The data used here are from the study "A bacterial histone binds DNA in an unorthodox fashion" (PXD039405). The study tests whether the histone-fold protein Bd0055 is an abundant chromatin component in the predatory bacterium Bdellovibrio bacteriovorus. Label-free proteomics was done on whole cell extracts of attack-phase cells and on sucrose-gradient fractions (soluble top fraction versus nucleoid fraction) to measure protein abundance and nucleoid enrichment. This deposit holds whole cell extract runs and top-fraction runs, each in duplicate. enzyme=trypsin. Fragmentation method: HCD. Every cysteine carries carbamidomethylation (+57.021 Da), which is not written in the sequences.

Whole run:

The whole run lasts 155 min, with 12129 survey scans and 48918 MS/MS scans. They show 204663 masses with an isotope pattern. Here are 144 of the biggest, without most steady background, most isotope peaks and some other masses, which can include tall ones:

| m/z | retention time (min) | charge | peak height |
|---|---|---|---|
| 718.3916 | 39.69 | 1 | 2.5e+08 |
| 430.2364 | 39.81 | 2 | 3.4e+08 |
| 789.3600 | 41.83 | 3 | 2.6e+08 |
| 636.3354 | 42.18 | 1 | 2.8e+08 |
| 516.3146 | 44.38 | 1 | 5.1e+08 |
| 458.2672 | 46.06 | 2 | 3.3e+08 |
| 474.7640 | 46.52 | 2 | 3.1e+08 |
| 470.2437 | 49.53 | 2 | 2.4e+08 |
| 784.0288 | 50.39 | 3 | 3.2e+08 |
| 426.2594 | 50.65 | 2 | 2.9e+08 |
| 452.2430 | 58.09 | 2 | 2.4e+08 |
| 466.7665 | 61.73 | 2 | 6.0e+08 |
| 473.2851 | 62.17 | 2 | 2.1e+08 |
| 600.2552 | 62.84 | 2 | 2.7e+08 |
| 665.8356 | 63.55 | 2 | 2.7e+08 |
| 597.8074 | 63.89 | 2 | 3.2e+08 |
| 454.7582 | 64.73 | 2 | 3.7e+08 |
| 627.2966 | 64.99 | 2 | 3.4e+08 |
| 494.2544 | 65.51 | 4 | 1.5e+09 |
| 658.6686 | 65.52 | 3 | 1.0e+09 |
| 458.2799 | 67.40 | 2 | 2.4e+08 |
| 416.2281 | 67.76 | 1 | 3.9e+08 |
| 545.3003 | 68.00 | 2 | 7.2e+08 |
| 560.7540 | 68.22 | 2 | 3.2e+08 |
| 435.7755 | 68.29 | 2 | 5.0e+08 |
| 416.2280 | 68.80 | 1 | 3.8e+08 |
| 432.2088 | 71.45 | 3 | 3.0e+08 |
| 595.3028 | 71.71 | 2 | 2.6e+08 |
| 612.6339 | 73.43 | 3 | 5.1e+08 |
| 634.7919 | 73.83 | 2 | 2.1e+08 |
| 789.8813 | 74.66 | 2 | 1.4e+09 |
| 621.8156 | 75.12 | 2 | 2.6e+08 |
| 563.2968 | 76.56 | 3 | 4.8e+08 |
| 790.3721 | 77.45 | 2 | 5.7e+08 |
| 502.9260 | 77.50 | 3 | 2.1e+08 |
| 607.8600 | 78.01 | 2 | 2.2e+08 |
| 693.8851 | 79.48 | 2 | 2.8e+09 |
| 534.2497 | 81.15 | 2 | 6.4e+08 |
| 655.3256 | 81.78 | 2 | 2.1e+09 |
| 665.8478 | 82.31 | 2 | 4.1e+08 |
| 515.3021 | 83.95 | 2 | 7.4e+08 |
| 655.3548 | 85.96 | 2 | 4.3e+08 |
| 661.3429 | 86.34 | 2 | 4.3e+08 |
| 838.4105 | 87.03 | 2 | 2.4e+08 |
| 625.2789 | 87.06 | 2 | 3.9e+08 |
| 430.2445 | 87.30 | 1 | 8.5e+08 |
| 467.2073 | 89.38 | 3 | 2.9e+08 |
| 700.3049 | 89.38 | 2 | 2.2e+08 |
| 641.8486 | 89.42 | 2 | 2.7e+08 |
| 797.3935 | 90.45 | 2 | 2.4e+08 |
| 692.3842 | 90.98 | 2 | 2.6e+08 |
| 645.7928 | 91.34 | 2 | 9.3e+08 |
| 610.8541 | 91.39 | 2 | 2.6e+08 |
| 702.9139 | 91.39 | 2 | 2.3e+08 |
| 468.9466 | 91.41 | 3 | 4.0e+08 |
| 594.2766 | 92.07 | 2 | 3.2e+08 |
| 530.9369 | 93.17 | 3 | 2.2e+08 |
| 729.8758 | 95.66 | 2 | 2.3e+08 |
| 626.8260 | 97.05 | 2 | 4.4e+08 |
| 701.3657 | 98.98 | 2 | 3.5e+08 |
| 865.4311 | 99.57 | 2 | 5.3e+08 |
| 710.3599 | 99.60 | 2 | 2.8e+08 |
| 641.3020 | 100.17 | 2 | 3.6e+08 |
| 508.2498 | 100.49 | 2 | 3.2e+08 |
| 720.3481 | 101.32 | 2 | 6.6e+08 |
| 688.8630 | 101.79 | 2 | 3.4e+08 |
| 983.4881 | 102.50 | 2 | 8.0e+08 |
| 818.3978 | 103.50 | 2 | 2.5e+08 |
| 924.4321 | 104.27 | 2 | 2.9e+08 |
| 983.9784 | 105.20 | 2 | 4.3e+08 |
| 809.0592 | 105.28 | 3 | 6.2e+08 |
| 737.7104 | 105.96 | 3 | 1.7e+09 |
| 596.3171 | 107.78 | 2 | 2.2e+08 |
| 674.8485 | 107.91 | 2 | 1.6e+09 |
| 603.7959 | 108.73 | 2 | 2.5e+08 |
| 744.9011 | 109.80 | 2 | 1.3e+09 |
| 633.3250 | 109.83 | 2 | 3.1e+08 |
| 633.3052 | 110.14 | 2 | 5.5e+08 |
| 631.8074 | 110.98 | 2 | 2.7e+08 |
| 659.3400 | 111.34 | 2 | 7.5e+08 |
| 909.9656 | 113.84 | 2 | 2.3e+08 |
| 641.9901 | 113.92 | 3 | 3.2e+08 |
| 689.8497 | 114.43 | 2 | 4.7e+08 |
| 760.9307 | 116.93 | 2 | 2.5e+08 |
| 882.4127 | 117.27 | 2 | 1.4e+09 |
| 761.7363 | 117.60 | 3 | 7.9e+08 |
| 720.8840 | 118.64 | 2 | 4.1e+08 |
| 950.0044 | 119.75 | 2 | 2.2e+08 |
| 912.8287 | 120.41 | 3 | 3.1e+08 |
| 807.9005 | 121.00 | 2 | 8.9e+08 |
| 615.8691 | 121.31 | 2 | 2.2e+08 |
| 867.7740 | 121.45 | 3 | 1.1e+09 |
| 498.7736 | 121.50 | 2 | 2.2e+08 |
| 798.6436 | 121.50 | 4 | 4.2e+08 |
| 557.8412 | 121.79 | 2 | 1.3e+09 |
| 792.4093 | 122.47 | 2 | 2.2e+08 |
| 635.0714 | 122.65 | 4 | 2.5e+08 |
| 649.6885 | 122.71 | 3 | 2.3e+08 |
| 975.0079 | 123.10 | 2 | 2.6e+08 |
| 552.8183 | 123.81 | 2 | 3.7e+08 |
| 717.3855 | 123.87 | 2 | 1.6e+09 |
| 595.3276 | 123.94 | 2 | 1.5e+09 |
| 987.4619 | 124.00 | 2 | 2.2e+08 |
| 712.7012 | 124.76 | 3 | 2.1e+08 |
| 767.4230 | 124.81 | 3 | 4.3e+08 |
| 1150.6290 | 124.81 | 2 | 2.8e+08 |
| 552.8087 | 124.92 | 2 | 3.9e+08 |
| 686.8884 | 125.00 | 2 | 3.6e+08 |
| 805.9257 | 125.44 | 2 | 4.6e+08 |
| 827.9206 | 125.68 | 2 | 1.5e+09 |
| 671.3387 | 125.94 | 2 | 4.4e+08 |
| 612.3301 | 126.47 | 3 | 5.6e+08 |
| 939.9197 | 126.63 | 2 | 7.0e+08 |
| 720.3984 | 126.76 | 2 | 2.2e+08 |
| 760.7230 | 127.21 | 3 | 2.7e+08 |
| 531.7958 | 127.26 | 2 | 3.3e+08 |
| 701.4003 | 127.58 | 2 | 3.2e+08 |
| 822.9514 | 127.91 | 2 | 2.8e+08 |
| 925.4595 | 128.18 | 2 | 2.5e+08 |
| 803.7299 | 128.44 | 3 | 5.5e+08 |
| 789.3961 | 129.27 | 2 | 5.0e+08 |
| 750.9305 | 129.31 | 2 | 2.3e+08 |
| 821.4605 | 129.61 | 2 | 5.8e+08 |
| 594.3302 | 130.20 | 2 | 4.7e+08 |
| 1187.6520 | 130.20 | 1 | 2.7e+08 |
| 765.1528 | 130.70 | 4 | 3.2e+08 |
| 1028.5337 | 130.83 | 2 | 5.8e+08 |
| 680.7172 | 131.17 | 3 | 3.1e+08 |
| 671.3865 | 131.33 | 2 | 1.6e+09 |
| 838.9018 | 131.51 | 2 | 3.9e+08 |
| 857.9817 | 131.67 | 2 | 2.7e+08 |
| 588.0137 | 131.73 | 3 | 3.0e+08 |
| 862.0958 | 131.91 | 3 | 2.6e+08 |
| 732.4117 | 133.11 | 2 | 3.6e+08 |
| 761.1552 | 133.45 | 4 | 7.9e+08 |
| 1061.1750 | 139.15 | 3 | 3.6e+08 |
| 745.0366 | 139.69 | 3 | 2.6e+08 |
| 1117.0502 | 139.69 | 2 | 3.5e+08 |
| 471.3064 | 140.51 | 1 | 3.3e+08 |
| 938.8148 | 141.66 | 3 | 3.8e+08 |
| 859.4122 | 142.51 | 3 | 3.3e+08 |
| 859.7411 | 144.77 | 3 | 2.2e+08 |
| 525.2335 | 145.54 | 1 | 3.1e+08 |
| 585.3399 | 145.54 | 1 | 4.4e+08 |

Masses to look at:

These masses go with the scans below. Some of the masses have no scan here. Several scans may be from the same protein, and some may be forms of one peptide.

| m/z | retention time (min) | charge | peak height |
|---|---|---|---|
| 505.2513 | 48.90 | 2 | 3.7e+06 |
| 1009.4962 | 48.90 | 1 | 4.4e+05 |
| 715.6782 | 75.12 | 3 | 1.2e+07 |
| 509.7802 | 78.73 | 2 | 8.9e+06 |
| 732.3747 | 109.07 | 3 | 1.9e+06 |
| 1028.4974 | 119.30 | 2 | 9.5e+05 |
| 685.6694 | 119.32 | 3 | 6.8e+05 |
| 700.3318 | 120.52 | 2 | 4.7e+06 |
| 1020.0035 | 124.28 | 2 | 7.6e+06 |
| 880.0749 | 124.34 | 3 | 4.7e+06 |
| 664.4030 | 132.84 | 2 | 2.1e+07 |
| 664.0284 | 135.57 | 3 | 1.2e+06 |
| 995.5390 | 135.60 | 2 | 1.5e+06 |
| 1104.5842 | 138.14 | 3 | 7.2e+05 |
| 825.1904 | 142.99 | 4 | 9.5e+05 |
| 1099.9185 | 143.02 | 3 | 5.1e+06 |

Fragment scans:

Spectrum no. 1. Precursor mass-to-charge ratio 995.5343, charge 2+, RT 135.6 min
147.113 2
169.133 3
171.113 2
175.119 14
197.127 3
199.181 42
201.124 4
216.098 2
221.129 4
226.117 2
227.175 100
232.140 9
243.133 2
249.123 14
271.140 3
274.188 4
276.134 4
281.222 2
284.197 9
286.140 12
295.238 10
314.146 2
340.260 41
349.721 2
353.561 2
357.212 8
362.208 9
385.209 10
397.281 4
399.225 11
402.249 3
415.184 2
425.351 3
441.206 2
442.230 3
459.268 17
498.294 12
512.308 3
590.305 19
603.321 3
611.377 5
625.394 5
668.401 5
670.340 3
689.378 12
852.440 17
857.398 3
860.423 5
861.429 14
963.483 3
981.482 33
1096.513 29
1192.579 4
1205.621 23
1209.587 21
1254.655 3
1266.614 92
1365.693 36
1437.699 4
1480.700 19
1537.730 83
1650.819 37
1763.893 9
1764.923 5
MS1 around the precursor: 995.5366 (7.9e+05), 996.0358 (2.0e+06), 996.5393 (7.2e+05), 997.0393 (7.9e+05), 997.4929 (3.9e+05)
Putative peptide: ILIIGDVGLDEYVMGQVR
Conf.: secure, 99%
Peak annotations: internal IG = 171.113 | y1 = 175.119 | a2 = 199.181 | b2 = 227.175 | y2 = 274.188 | internal IIG = 284.197 | internal IGD = 286.140 | b3 = 340.260 | internal IGDV = 385.209 | internal LIIG = 397.281 | internal IIGD = 399.225 | y3 = 402.249 | internal GLDE = 415.184 | y4 = 459.268 | y5 = 590.305 | b6 = 625.394 | y6 = 689.378 | y7 = 852.440 | y8-H2O = 963.483 | y8 = 981.482 | y9 = 1096.513 | y10-NH3 = 1192.579 | y10 = 1209.587 | y11 = 1266.614 | y12 = 1365.693 | y13 = 1480.700 | y14 = 1537.730 | y15 = 1650.819 | y16 = 1763.893

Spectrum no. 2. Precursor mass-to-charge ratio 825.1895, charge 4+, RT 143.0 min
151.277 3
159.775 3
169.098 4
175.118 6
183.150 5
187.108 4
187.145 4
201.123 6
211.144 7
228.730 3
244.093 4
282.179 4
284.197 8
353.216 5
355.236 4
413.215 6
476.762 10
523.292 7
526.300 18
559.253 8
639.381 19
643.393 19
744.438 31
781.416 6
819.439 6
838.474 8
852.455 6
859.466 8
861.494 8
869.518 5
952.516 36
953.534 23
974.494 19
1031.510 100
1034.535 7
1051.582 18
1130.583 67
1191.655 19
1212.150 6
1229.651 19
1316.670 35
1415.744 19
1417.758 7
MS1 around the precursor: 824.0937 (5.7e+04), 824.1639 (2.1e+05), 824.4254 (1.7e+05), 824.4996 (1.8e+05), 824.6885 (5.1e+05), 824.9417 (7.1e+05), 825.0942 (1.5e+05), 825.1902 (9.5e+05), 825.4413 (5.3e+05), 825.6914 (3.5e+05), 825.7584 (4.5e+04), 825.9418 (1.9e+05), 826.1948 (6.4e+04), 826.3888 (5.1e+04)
Putative peptide: LGLAANVAQNVASLGGEAMLVSVVGDDTGANLLR with an M+2 precursor
Conf.: probable, 90%
Peak annotations: internal VS-H2O = 169.098 | y1 = 175.118 | internal VS = 187.108 | internal SL = 201.123 | internal GGE = 244.093 | b3 = 284.197 | b4 = 355.236 | internal NVAQ = 413.215 | b6-NH3 = 523.292 | b7 = 639.381 | y6 = 643.393 | y7 = 744.438 | b9 = 838.474 | y8 = 859.466 | b10 = 952.516 | y9 = 974.494 | y10 = 1031.510 | b11 = 1051.582 | y11 = 1130.583 | b13-H2O = 1191.655 | y12 = 1229.651 | y13 = 1316.670 | y14 = 1415.744

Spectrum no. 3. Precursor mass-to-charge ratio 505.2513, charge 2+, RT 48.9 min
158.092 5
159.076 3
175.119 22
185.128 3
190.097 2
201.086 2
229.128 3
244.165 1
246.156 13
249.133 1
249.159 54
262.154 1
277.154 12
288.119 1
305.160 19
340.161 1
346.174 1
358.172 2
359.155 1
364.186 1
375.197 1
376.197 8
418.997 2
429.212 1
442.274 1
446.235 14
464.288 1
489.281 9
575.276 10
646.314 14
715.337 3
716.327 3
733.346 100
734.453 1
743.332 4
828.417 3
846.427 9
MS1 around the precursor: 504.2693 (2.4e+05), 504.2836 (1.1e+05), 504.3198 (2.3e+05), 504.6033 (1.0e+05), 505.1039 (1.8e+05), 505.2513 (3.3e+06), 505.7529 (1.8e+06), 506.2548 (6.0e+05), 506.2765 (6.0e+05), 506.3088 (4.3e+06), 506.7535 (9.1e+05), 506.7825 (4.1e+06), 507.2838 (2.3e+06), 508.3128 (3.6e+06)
Putative peptide: YLSAEAEAR
Conf.: secure, 99%
Peak annotations: y1-NH3 = 158.092 | internal SA = 159.076 | y1 = 175.119 | internal AE = 201.086 | y2-NH3 = 229.128 | y2 = 246.156 | a2 = 249.159 | b2 = 277.154 | internal SAE = 288.119 | b3-H2O = 346.174 | y3-NH3 = 358.172 | internal SAEA = 359.155 | b3 = 364.186 | y3 = 375.197 | y4-NH3 = 429.212 | y4 = 446.235 | y5 = 575.276 | y6 = 646.314 | y7-H2O = 715.337 | y7 = 733.346 | y8-H2O = 828.417 | y8 = 846.427

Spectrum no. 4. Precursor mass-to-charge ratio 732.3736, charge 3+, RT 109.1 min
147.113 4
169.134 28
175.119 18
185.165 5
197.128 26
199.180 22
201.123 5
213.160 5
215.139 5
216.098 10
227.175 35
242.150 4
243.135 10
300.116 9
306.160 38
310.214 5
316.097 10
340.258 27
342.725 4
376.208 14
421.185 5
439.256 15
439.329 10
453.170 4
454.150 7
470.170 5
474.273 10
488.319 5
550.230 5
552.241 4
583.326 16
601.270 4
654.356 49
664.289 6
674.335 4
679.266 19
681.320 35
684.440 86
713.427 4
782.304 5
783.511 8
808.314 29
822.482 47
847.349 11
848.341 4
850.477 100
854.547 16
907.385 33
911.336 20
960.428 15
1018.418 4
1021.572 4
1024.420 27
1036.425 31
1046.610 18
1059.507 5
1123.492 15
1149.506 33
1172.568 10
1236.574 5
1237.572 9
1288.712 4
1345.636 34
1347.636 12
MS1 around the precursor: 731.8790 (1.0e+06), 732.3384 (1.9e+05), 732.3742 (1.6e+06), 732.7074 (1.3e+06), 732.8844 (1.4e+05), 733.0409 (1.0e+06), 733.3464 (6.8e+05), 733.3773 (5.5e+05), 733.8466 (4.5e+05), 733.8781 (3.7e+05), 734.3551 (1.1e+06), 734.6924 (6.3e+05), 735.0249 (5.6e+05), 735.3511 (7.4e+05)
Putative peptide: RISPEAPVPVLEVEEEDMR
Conf.: secure, 99%
Peak annotations: internal PV-CO = 169.134 | y1 = 175.119 | internal VL-CO = 185.165 | internal PV = 197.128 | internal IS = 201.123 | internal VL = 213.160 | internal LE-CO = 215.139 | internal LE = 243.135 | y2 = 306.160 | internal PVL = 310.214 | b7++ = 376.208 | y3 = 421.185 | internal PVLE = 439.256 | b9++ = 474.273 | y4 = 550.230 | b5 = 583.326 | b6 = 654.356 | y5 = 679.266 | y6 = 808.314 | a8 = 822.482 | b8 = 850.477 | y7 = 907.385 | y8-H2O = 1018.418 | y8 = 1036.425 | b10 = 1046.610 | y9 = 1149.506 | b12 = 1288.712 | y11 = 1345.636
Probable second peptide in the scan: IILVIEDDETM[Oxidation]R/2 at m/z 731.88, with b2 = 227.175 | b3 = 340.258 | b4 = 439.329 | y4 = 552.241 | y7 = 911.336 | y8 = 1024.420 | y9 = 1123.492 | y10 = 1236.574

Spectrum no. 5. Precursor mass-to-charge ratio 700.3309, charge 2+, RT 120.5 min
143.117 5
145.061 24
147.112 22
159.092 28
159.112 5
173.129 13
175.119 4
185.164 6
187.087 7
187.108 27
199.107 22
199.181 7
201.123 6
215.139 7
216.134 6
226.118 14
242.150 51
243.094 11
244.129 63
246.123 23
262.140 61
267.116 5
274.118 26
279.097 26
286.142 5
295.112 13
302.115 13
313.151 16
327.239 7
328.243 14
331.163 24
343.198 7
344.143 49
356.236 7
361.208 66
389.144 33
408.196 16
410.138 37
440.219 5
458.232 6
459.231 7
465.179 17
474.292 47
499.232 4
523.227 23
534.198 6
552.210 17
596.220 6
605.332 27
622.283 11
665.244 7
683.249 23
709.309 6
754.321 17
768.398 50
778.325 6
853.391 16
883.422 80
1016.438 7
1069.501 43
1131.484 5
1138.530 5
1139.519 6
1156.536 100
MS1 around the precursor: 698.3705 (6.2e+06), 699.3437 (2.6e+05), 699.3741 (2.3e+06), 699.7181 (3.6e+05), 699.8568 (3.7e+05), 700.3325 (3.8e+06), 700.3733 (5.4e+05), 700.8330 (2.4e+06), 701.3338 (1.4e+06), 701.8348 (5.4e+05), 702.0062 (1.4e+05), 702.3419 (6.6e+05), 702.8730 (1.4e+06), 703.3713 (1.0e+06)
Putative peptide: SGVSWDYMIVDK
Conf.: secure, 99%
Peak annotations: b2 = 145.061 | y1 = 147.112 | immonium W = 159.092 | internal VS-CO = 159.112 | internal VS = 187.108 | a3 = 216.134 | b3-H2O = 226.118 | b3 = 244.129 | internal SW-CO = 246.123 | y2 = 262.140 | internal YM-CO = 267.116 | internal SW = 274.118 | internal DY = 279.097 | internal YM = 295.112 | internal WD = 302.115 | b4-H2O = 313.151 | b4 = 331.163 | y3-H2O = 343.198 | y3 = 361.208 | internal SWD = 389.144 | internal YMI = 408.196 | internal DYM = 410.138 | internal WDY = 465.179 | y4 = 474.292 | b5-H2O = 499.232 | internal SWDY = 552.210 | internal WDYM = 596.220 | y5 = 605.332 | y6 = 768.398 | y7 = 883.422 | y8 = 1069.501 | b10 = 1138.530 | y9 = 1156.536

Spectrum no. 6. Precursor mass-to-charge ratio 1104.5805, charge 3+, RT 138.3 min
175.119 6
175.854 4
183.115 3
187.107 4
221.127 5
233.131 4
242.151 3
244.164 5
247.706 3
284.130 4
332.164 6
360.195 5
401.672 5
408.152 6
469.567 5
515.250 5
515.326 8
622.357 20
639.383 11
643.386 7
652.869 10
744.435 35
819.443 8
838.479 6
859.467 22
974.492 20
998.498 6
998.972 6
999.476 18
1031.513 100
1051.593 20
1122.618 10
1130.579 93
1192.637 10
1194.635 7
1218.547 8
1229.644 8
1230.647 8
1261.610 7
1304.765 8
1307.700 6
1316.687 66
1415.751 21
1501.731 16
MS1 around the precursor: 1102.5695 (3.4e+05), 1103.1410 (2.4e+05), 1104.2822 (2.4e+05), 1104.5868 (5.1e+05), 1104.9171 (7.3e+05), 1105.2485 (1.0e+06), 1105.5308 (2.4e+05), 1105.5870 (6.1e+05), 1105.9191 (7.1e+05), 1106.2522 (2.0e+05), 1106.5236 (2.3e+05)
Putative peptide: LGLAANVAQNVASLGGEAM[Oxidation]LVSVVGDDTGANLLR
Conf.: probable, 90%
Peak annotations: y1 = 175.119 | internal VS = 187.107 | internal GLA = 242.151 | internal AM[Oxidation]L = 332.164 | internal M[Oxidation]LV = 360.195 | y4 = 515.326 | b7-NH3 = 622.357 | b7 = 639.383 | y6 = 643.386 | y7 = 744.435 | b9 = 838.479 | y8 = 859.467 | y9 = 974.492 | y10 = 1031.513 | b11 = 1051.593 | b12 = 1122.618 | y11 = 1130.579 | b13-NH3 = 1192.637 | y12 = 1229.644 | y12 M+1 = 1230.647 | y13 = 1316.687 | y14 = 1415.751

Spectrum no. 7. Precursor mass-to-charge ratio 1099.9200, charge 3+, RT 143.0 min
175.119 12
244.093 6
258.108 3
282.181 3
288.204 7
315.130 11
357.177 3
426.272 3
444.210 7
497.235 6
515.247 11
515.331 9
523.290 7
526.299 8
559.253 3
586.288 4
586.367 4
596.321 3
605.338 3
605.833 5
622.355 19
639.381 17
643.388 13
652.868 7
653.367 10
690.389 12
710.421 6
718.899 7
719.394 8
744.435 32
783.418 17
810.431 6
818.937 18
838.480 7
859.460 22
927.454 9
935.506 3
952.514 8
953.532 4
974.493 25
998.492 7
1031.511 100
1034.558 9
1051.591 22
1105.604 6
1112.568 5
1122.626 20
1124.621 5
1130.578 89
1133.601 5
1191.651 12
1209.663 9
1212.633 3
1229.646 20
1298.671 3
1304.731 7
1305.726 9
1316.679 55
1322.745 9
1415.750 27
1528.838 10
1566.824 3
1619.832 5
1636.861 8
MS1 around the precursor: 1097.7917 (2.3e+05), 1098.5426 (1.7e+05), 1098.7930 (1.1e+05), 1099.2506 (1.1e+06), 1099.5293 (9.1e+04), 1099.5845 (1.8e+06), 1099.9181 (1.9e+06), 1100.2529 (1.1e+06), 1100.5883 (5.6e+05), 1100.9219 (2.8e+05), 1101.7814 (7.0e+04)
Putative peptide: LGLAANVAQNVASLGGEAMLVSVVGDDTGANLLR with an M+2 precursor
Conf.: secure, 99%
Peak annotations: y1 = 175.119 | internal GGE = 244.093 | internal GEA = 258.108 | y2 = 288.204 | internal GGEA = 315.130 | internal LGGE = 357.177 | b5 = 426.272 | y4 = 515.331 | b6-NH3 = 523.290 | y5 = 586.367 | b7-NH3 = 622.355 | b7 = 639.381 | y6 = 643.388 | b8 = 710.421 | y7 = 744.435 | b9 = 838.480 | y8 = 859.460 | b10-NH3 = 935.506 | b10 = 952.514 | y9 = 974.493 | y10 = 1031.511 | b11-NH3 = 1034.558 | b11 = 1051.591 | b12-NH3 = 1105.604 | y11-H2O = 1112.568 | b12 = 1122.626 | y11 = 1130.578 | b13-H2O = 1191.651 | b13 = 1209.663 | y12-NH3 = 1212.633 | y12 = 1229.646 | y13-H2O = 1298.671 | b14-H2O = 1304.731 | b14-NH3 = 1305.726 | y13 = 1316.679 | b14 = 1322.745 | y14 = 1415.750 | y15 = 1528.838 | b18-NH3 = 1619.832 | b18 = 1636.861

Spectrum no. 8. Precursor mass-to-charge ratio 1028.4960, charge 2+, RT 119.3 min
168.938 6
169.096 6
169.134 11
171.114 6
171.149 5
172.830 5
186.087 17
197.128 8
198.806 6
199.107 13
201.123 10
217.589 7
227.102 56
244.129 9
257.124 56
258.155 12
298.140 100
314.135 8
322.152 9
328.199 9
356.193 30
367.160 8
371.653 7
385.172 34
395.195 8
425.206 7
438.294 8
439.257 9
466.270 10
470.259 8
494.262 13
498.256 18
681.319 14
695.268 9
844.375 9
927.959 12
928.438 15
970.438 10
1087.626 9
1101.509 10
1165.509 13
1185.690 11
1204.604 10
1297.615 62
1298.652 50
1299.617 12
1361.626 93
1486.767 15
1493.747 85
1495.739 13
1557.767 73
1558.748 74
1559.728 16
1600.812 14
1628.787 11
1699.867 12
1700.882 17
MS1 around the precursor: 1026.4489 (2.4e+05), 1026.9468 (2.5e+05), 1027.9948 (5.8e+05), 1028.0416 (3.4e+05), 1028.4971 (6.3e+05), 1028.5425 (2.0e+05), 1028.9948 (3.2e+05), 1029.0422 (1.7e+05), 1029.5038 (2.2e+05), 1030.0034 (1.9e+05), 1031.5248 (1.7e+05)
Putative peptide: ISPEAPVPVLEVEEEDM[Oxidation]R with an M+1 precursor
Conf.: favoured, 75%
Peak annotations: b2 = 201.123 | y2-CH4SO = 258.155 | internal PEA = 298.140 | internal SPE = 314.135 | y2 = 322.152 | internal SPEA = 385.172 | internal PEAP = 395.195 | internal PVLE = 439.257 | a5 = 470.259 | internal PEAPV = 494.262 | b5 = 498.256 | y11++ = 681.319 | y5 = 695.268 | y9-CH4SO = 1101.509 | y9 = 1165.509 | y11 = 1361.626 | y13-CH4SO = 1493.747 | y13 = 1557.767 | b15-H2O = 1600.812 | y14 = 1628.787

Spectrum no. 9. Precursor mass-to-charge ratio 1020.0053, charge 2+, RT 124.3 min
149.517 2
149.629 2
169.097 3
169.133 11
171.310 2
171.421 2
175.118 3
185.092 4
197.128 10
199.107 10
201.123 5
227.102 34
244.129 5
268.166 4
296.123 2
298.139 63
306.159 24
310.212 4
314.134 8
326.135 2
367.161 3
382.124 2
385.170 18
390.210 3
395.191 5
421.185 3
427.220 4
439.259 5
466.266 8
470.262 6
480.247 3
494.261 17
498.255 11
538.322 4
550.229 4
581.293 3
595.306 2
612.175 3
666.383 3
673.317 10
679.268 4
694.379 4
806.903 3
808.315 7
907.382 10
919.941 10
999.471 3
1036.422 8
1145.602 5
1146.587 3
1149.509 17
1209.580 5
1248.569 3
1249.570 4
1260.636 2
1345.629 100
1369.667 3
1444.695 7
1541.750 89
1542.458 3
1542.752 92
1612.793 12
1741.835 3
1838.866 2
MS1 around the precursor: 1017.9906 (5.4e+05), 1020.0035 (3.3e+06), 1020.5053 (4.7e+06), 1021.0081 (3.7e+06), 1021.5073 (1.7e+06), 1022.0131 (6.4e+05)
Compared with scan 4, the neutral mass is about 156.10 Da lighter. Recurring here: scan 4's y3, y4, y5, y6, y7, y8, y9 and y11. Shifted by that mass: that scan's b5 to 427.220 (b4 here), b6 to 498.255 (b5 here), b8 to 694.379 (b7 here).
Putative peptide: ISPEAPVPVLEVEEEDMR
Conf.: secure, 99%
Peak annotations: internal AP = 169.097 | internal PV-CO = 169.133 | y1 = 175.118 | internal SP = 185.092 | internal PV = 197.128 | internal PE-CO = 199.107 | b2 = 201.123 | internal PE = 227.102 | internal APV = 268.166 | internal SPE-H2O = 296.123 | internal PEA = 298.139 | y2 = 306.159 | internal PVL = 310.212 | internal SPE = 314.134 | internal SPEA = 385.170 | internal PEAP = 395.191 | y3 = 421.185 | b4 = 427.220 | a5 = 470.262 | b5-H2O = 480.247 | internal PEAPV = 494.261 | b5 = 498.255 | internal PVLEV = 538.322 | y4 = 550.229 | b6 = 595.306 | a7 = 666.383 | y11++ = 673.317 | y5 = 679.268 | b7 = 694.379 | y14++ = 806.903 | y6 = 808.315 | y7 = 907.382 | y16++ = 919.941 | y8 = 1036.422 | y9 = 1149.509 | y10 = 1248.569 | y10 M+1 = 1249.570 | y11 = 1345.629 | y12 = 1444.695 | y13 = 1541.750 | y13 M+1 = 1542.752 | y14 = 1612.793 | y15 = 1741.835 | y16 = 1838.866

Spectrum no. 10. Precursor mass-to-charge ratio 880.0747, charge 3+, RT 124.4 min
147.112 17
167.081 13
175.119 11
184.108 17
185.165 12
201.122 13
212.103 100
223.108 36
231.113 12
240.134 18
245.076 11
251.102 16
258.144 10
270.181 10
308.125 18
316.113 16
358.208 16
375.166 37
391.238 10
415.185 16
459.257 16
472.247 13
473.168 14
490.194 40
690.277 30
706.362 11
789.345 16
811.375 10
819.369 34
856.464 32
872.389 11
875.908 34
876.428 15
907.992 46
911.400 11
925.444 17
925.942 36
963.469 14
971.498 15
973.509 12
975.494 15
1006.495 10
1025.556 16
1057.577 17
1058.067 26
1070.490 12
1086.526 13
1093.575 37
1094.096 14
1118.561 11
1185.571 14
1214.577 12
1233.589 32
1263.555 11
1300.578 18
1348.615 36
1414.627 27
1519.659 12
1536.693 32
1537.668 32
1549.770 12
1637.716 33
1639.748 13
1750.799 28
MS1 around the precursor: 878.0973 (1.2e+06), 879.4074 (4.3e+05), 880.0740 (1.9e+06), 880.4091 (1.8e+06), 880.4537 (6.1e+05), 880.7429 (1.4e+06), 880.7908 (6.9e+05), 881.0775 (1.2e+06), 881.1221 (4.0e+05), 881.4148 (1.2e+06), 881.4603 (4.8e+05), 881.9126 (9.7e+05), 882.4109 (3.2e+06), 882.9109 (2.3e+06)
Putative peptide: PNYDEAVVLTGMDFDDLRDNPNK
Conf.: secure, 99%
Peak annotations: y1 = 147.112 | a2 = 184.108 | b2 = 212.103 | internal DE = 245.076 | internal AVV = 270.181 | internal DEA = 316.113 | y3 = 358.208 | b3 = 375.166 | internal DEAV = 415.185 | y4 = 472.247 | b4-NH3 = 473.168 | b4 = 490.194 | b6 = 690.277 | b7 = 789.345 | y14++ = 819.369 | y7 = 856.464 | y15++ = 875.908 | y16++ = 925.444 | y16++ M+1 = 925.942 | y8 = 971.498 | y9 = 1086.526 | y10 = 1233.589 | y11 = 1348.615 | y13-NH3 = 1519.659 | y13 = 1536.693 | y14 = 1637.716 | y15 = 1750.799

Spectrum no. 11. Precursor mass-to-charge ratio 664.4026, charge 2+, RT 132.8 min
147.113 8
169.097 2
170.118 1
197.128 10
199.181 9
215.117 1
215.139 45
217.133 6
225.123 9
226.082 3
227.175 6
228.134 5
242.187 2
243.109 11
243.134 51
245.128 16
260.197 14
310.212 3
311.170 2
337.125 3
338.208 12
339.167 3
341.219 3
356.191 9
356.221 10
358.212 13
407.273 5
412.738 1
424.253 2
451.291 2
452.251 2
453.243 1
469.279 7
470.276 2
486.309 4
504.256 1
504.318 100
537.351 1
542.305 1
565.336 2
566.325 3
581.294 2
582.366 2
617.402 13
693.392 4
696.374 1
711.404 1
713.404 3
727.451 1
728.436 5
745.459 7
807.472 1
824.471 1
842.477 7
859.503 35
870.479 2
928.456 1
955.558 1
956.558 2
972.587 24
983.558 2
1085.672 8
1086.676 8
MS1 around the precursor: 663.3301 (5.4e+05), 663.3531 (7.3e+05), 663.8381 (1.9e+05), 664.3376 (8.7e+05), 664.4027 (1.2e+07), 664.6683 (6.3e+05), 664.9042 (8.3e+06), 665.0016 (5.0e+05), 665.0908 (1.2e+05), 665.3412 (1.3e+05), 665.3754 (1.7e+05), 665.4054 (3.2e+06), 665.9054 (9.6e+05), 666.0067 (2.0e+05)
Putative peptide: ELLLNQIPFLK
Conf.: secure, 99%
Peak annotations: y1 = 147.113 | internal LL-CO = 199.181 | a2 = 215.139 | internal PF-CO = 217.133 | b2-H2O = 225.123 | internal LL = 227.175 | internal LN = 228.134 | y2-H2O = 242.187 | internal NQ = 243.109 | b2 = 243.134 | internal PF = 245.128 | y2 = 260.197 | b3-H2O = 338.208 | internal LLN = 341.219 | internal LNQ = 356.191 | b3 = 356.221 | internal IPF = 358.212 | b4-H2O = 451.291 | internal NQIP = 453.243 | internal LLNQ = 469.279 | y4-H2O = 486.309 | y4 = 504.318 | b5-H2O = 565.336 | y5 = 617.402 | b6-H2O = 693.392 | b6 = 711.404 | y6-NH3 = 728.436 | y6 = 745.459 | y7-NH3 = 842.477 | y7 = 859.503 | y8-NH3 = 955.558 | y8 = 972.587 | y9 = 1085.672 | y9 M+1 = 1086.676

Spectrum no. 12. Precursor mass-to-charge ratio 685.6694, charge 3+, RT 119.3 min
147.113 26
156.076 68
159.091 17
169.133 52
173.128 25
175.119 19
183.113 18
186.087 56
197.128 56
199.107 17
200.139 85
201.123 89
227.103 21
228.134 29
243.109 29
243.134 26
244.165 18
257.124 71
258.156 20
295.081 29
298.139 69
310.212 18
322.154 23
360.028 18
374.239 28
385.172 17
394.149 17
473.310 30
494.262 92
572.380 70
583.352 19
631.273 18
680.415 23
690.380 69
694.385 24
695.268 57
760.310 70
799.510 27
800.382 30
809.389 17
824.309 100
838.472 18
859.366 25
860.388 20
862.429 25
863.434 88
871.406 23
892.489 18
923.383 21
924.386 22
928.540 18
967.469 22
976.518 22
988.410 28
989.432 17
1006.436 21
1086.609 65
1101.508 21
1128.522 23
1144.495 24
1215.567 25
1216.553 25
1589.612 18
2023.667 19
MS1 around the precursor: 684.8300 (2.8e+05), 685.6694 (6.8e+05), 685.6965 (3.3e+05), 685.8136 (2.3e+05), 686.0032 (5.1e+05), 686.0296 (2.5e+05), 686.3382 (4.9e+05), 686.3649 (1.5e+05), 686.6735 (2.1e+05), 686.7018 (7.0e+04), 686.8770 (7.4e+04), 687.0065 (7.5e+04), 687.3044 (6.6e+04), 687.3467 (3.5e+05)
Compared with scan 9, this peptide measures about 15.99 Da heavier. Shared peaks include that scan's b2, b7 and y1. Moved by the same mass: scan 9's y2 to 322.154, y5 to 695.268, y6 to 824.309, y7 to 923.383.
Putative peptide: ISPEAPVPVLEVEEEDM[Oxidation]R
Conf.: probable, 90%
Peak annotations: a2 = 173.128 | y1 = 175.119 | b2-H2O = 183.113 | b2 = 201.123 | y2-CH4SO = 258.156 | y2 = 322.154 | y5-CH4SO = 631.273 | b7 = 694.385 | y5 = 695.268 | y6-CH4SO = 760.310 | y6 = 824.309 | y7 = 923.383 | y7 M+1 = 924.386 | y9-CH4SO = 1101.508

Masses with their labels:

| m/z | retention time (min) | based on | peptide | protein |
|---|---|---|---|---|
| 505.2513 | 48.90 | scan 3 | YLSAEAEAR | rfaE |
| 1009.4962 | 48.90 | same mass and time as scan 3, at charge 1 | YLSAEAEAR | rfaE |
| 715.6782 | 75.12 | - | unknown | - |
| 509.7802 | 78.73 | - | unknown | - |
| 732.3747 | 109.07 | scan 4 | RISPEAPVPVLEVEEEDMR | rfaE |
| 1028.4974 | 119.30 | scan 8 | ISPEAPVPVLEVEEEDM[Oxidation]R with an M+1 precursor (uncertain) | rfaE, if the peptide is right |
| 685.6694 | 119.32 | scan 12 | ISPEAPVPVLEVEEEDM[Oxidation]R | rfaE |
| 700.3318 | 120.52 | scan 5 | SGVSWDYMIVDK | rfaE |
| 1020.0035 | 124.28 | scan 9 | ISPEAPVPVLEVEEEDMR | rfaE |
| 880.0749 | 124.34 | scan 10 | PNYDEAVVLTGMDFDDLRDNPNK | rfaE |
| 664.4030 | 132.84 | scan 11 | ELLLNQIPFLK | rfaE |
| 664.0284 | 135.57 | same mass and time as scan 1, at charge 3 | ILIIGDVGLDEYVMGQVR | rfaE |
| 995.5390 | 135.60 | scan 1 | ILIIGDVGLDEYVMGQVR | rfaE |
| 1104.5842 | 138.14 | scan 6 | LGLAANVAQNVASLGGEAM[Oxidation]LVSVVGDDTGANLLR | rfaE |
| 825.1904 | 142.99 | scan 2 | LGLAANVAQNVASLGGEAMLVSVVGDDTGANLLR with an M+2 precursor | rfaE |
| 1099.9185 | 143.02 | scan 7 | LGLAANVAQNVASLGGEAMLVSVVGDDTGANLLR with an M+2 precursor | rfaE |

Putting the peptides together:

- Scans 1, 2, 3, 4, 5, 6, 7, 9, 10, 11 and 12: 8 peptides of ADP-heptose synthase (rfaE, Q6MPW9). These scans cover residues 15-25, 29-99, 105-116, 143-151 and 216-238 of its 342 residues. Scan 8 may belong here too.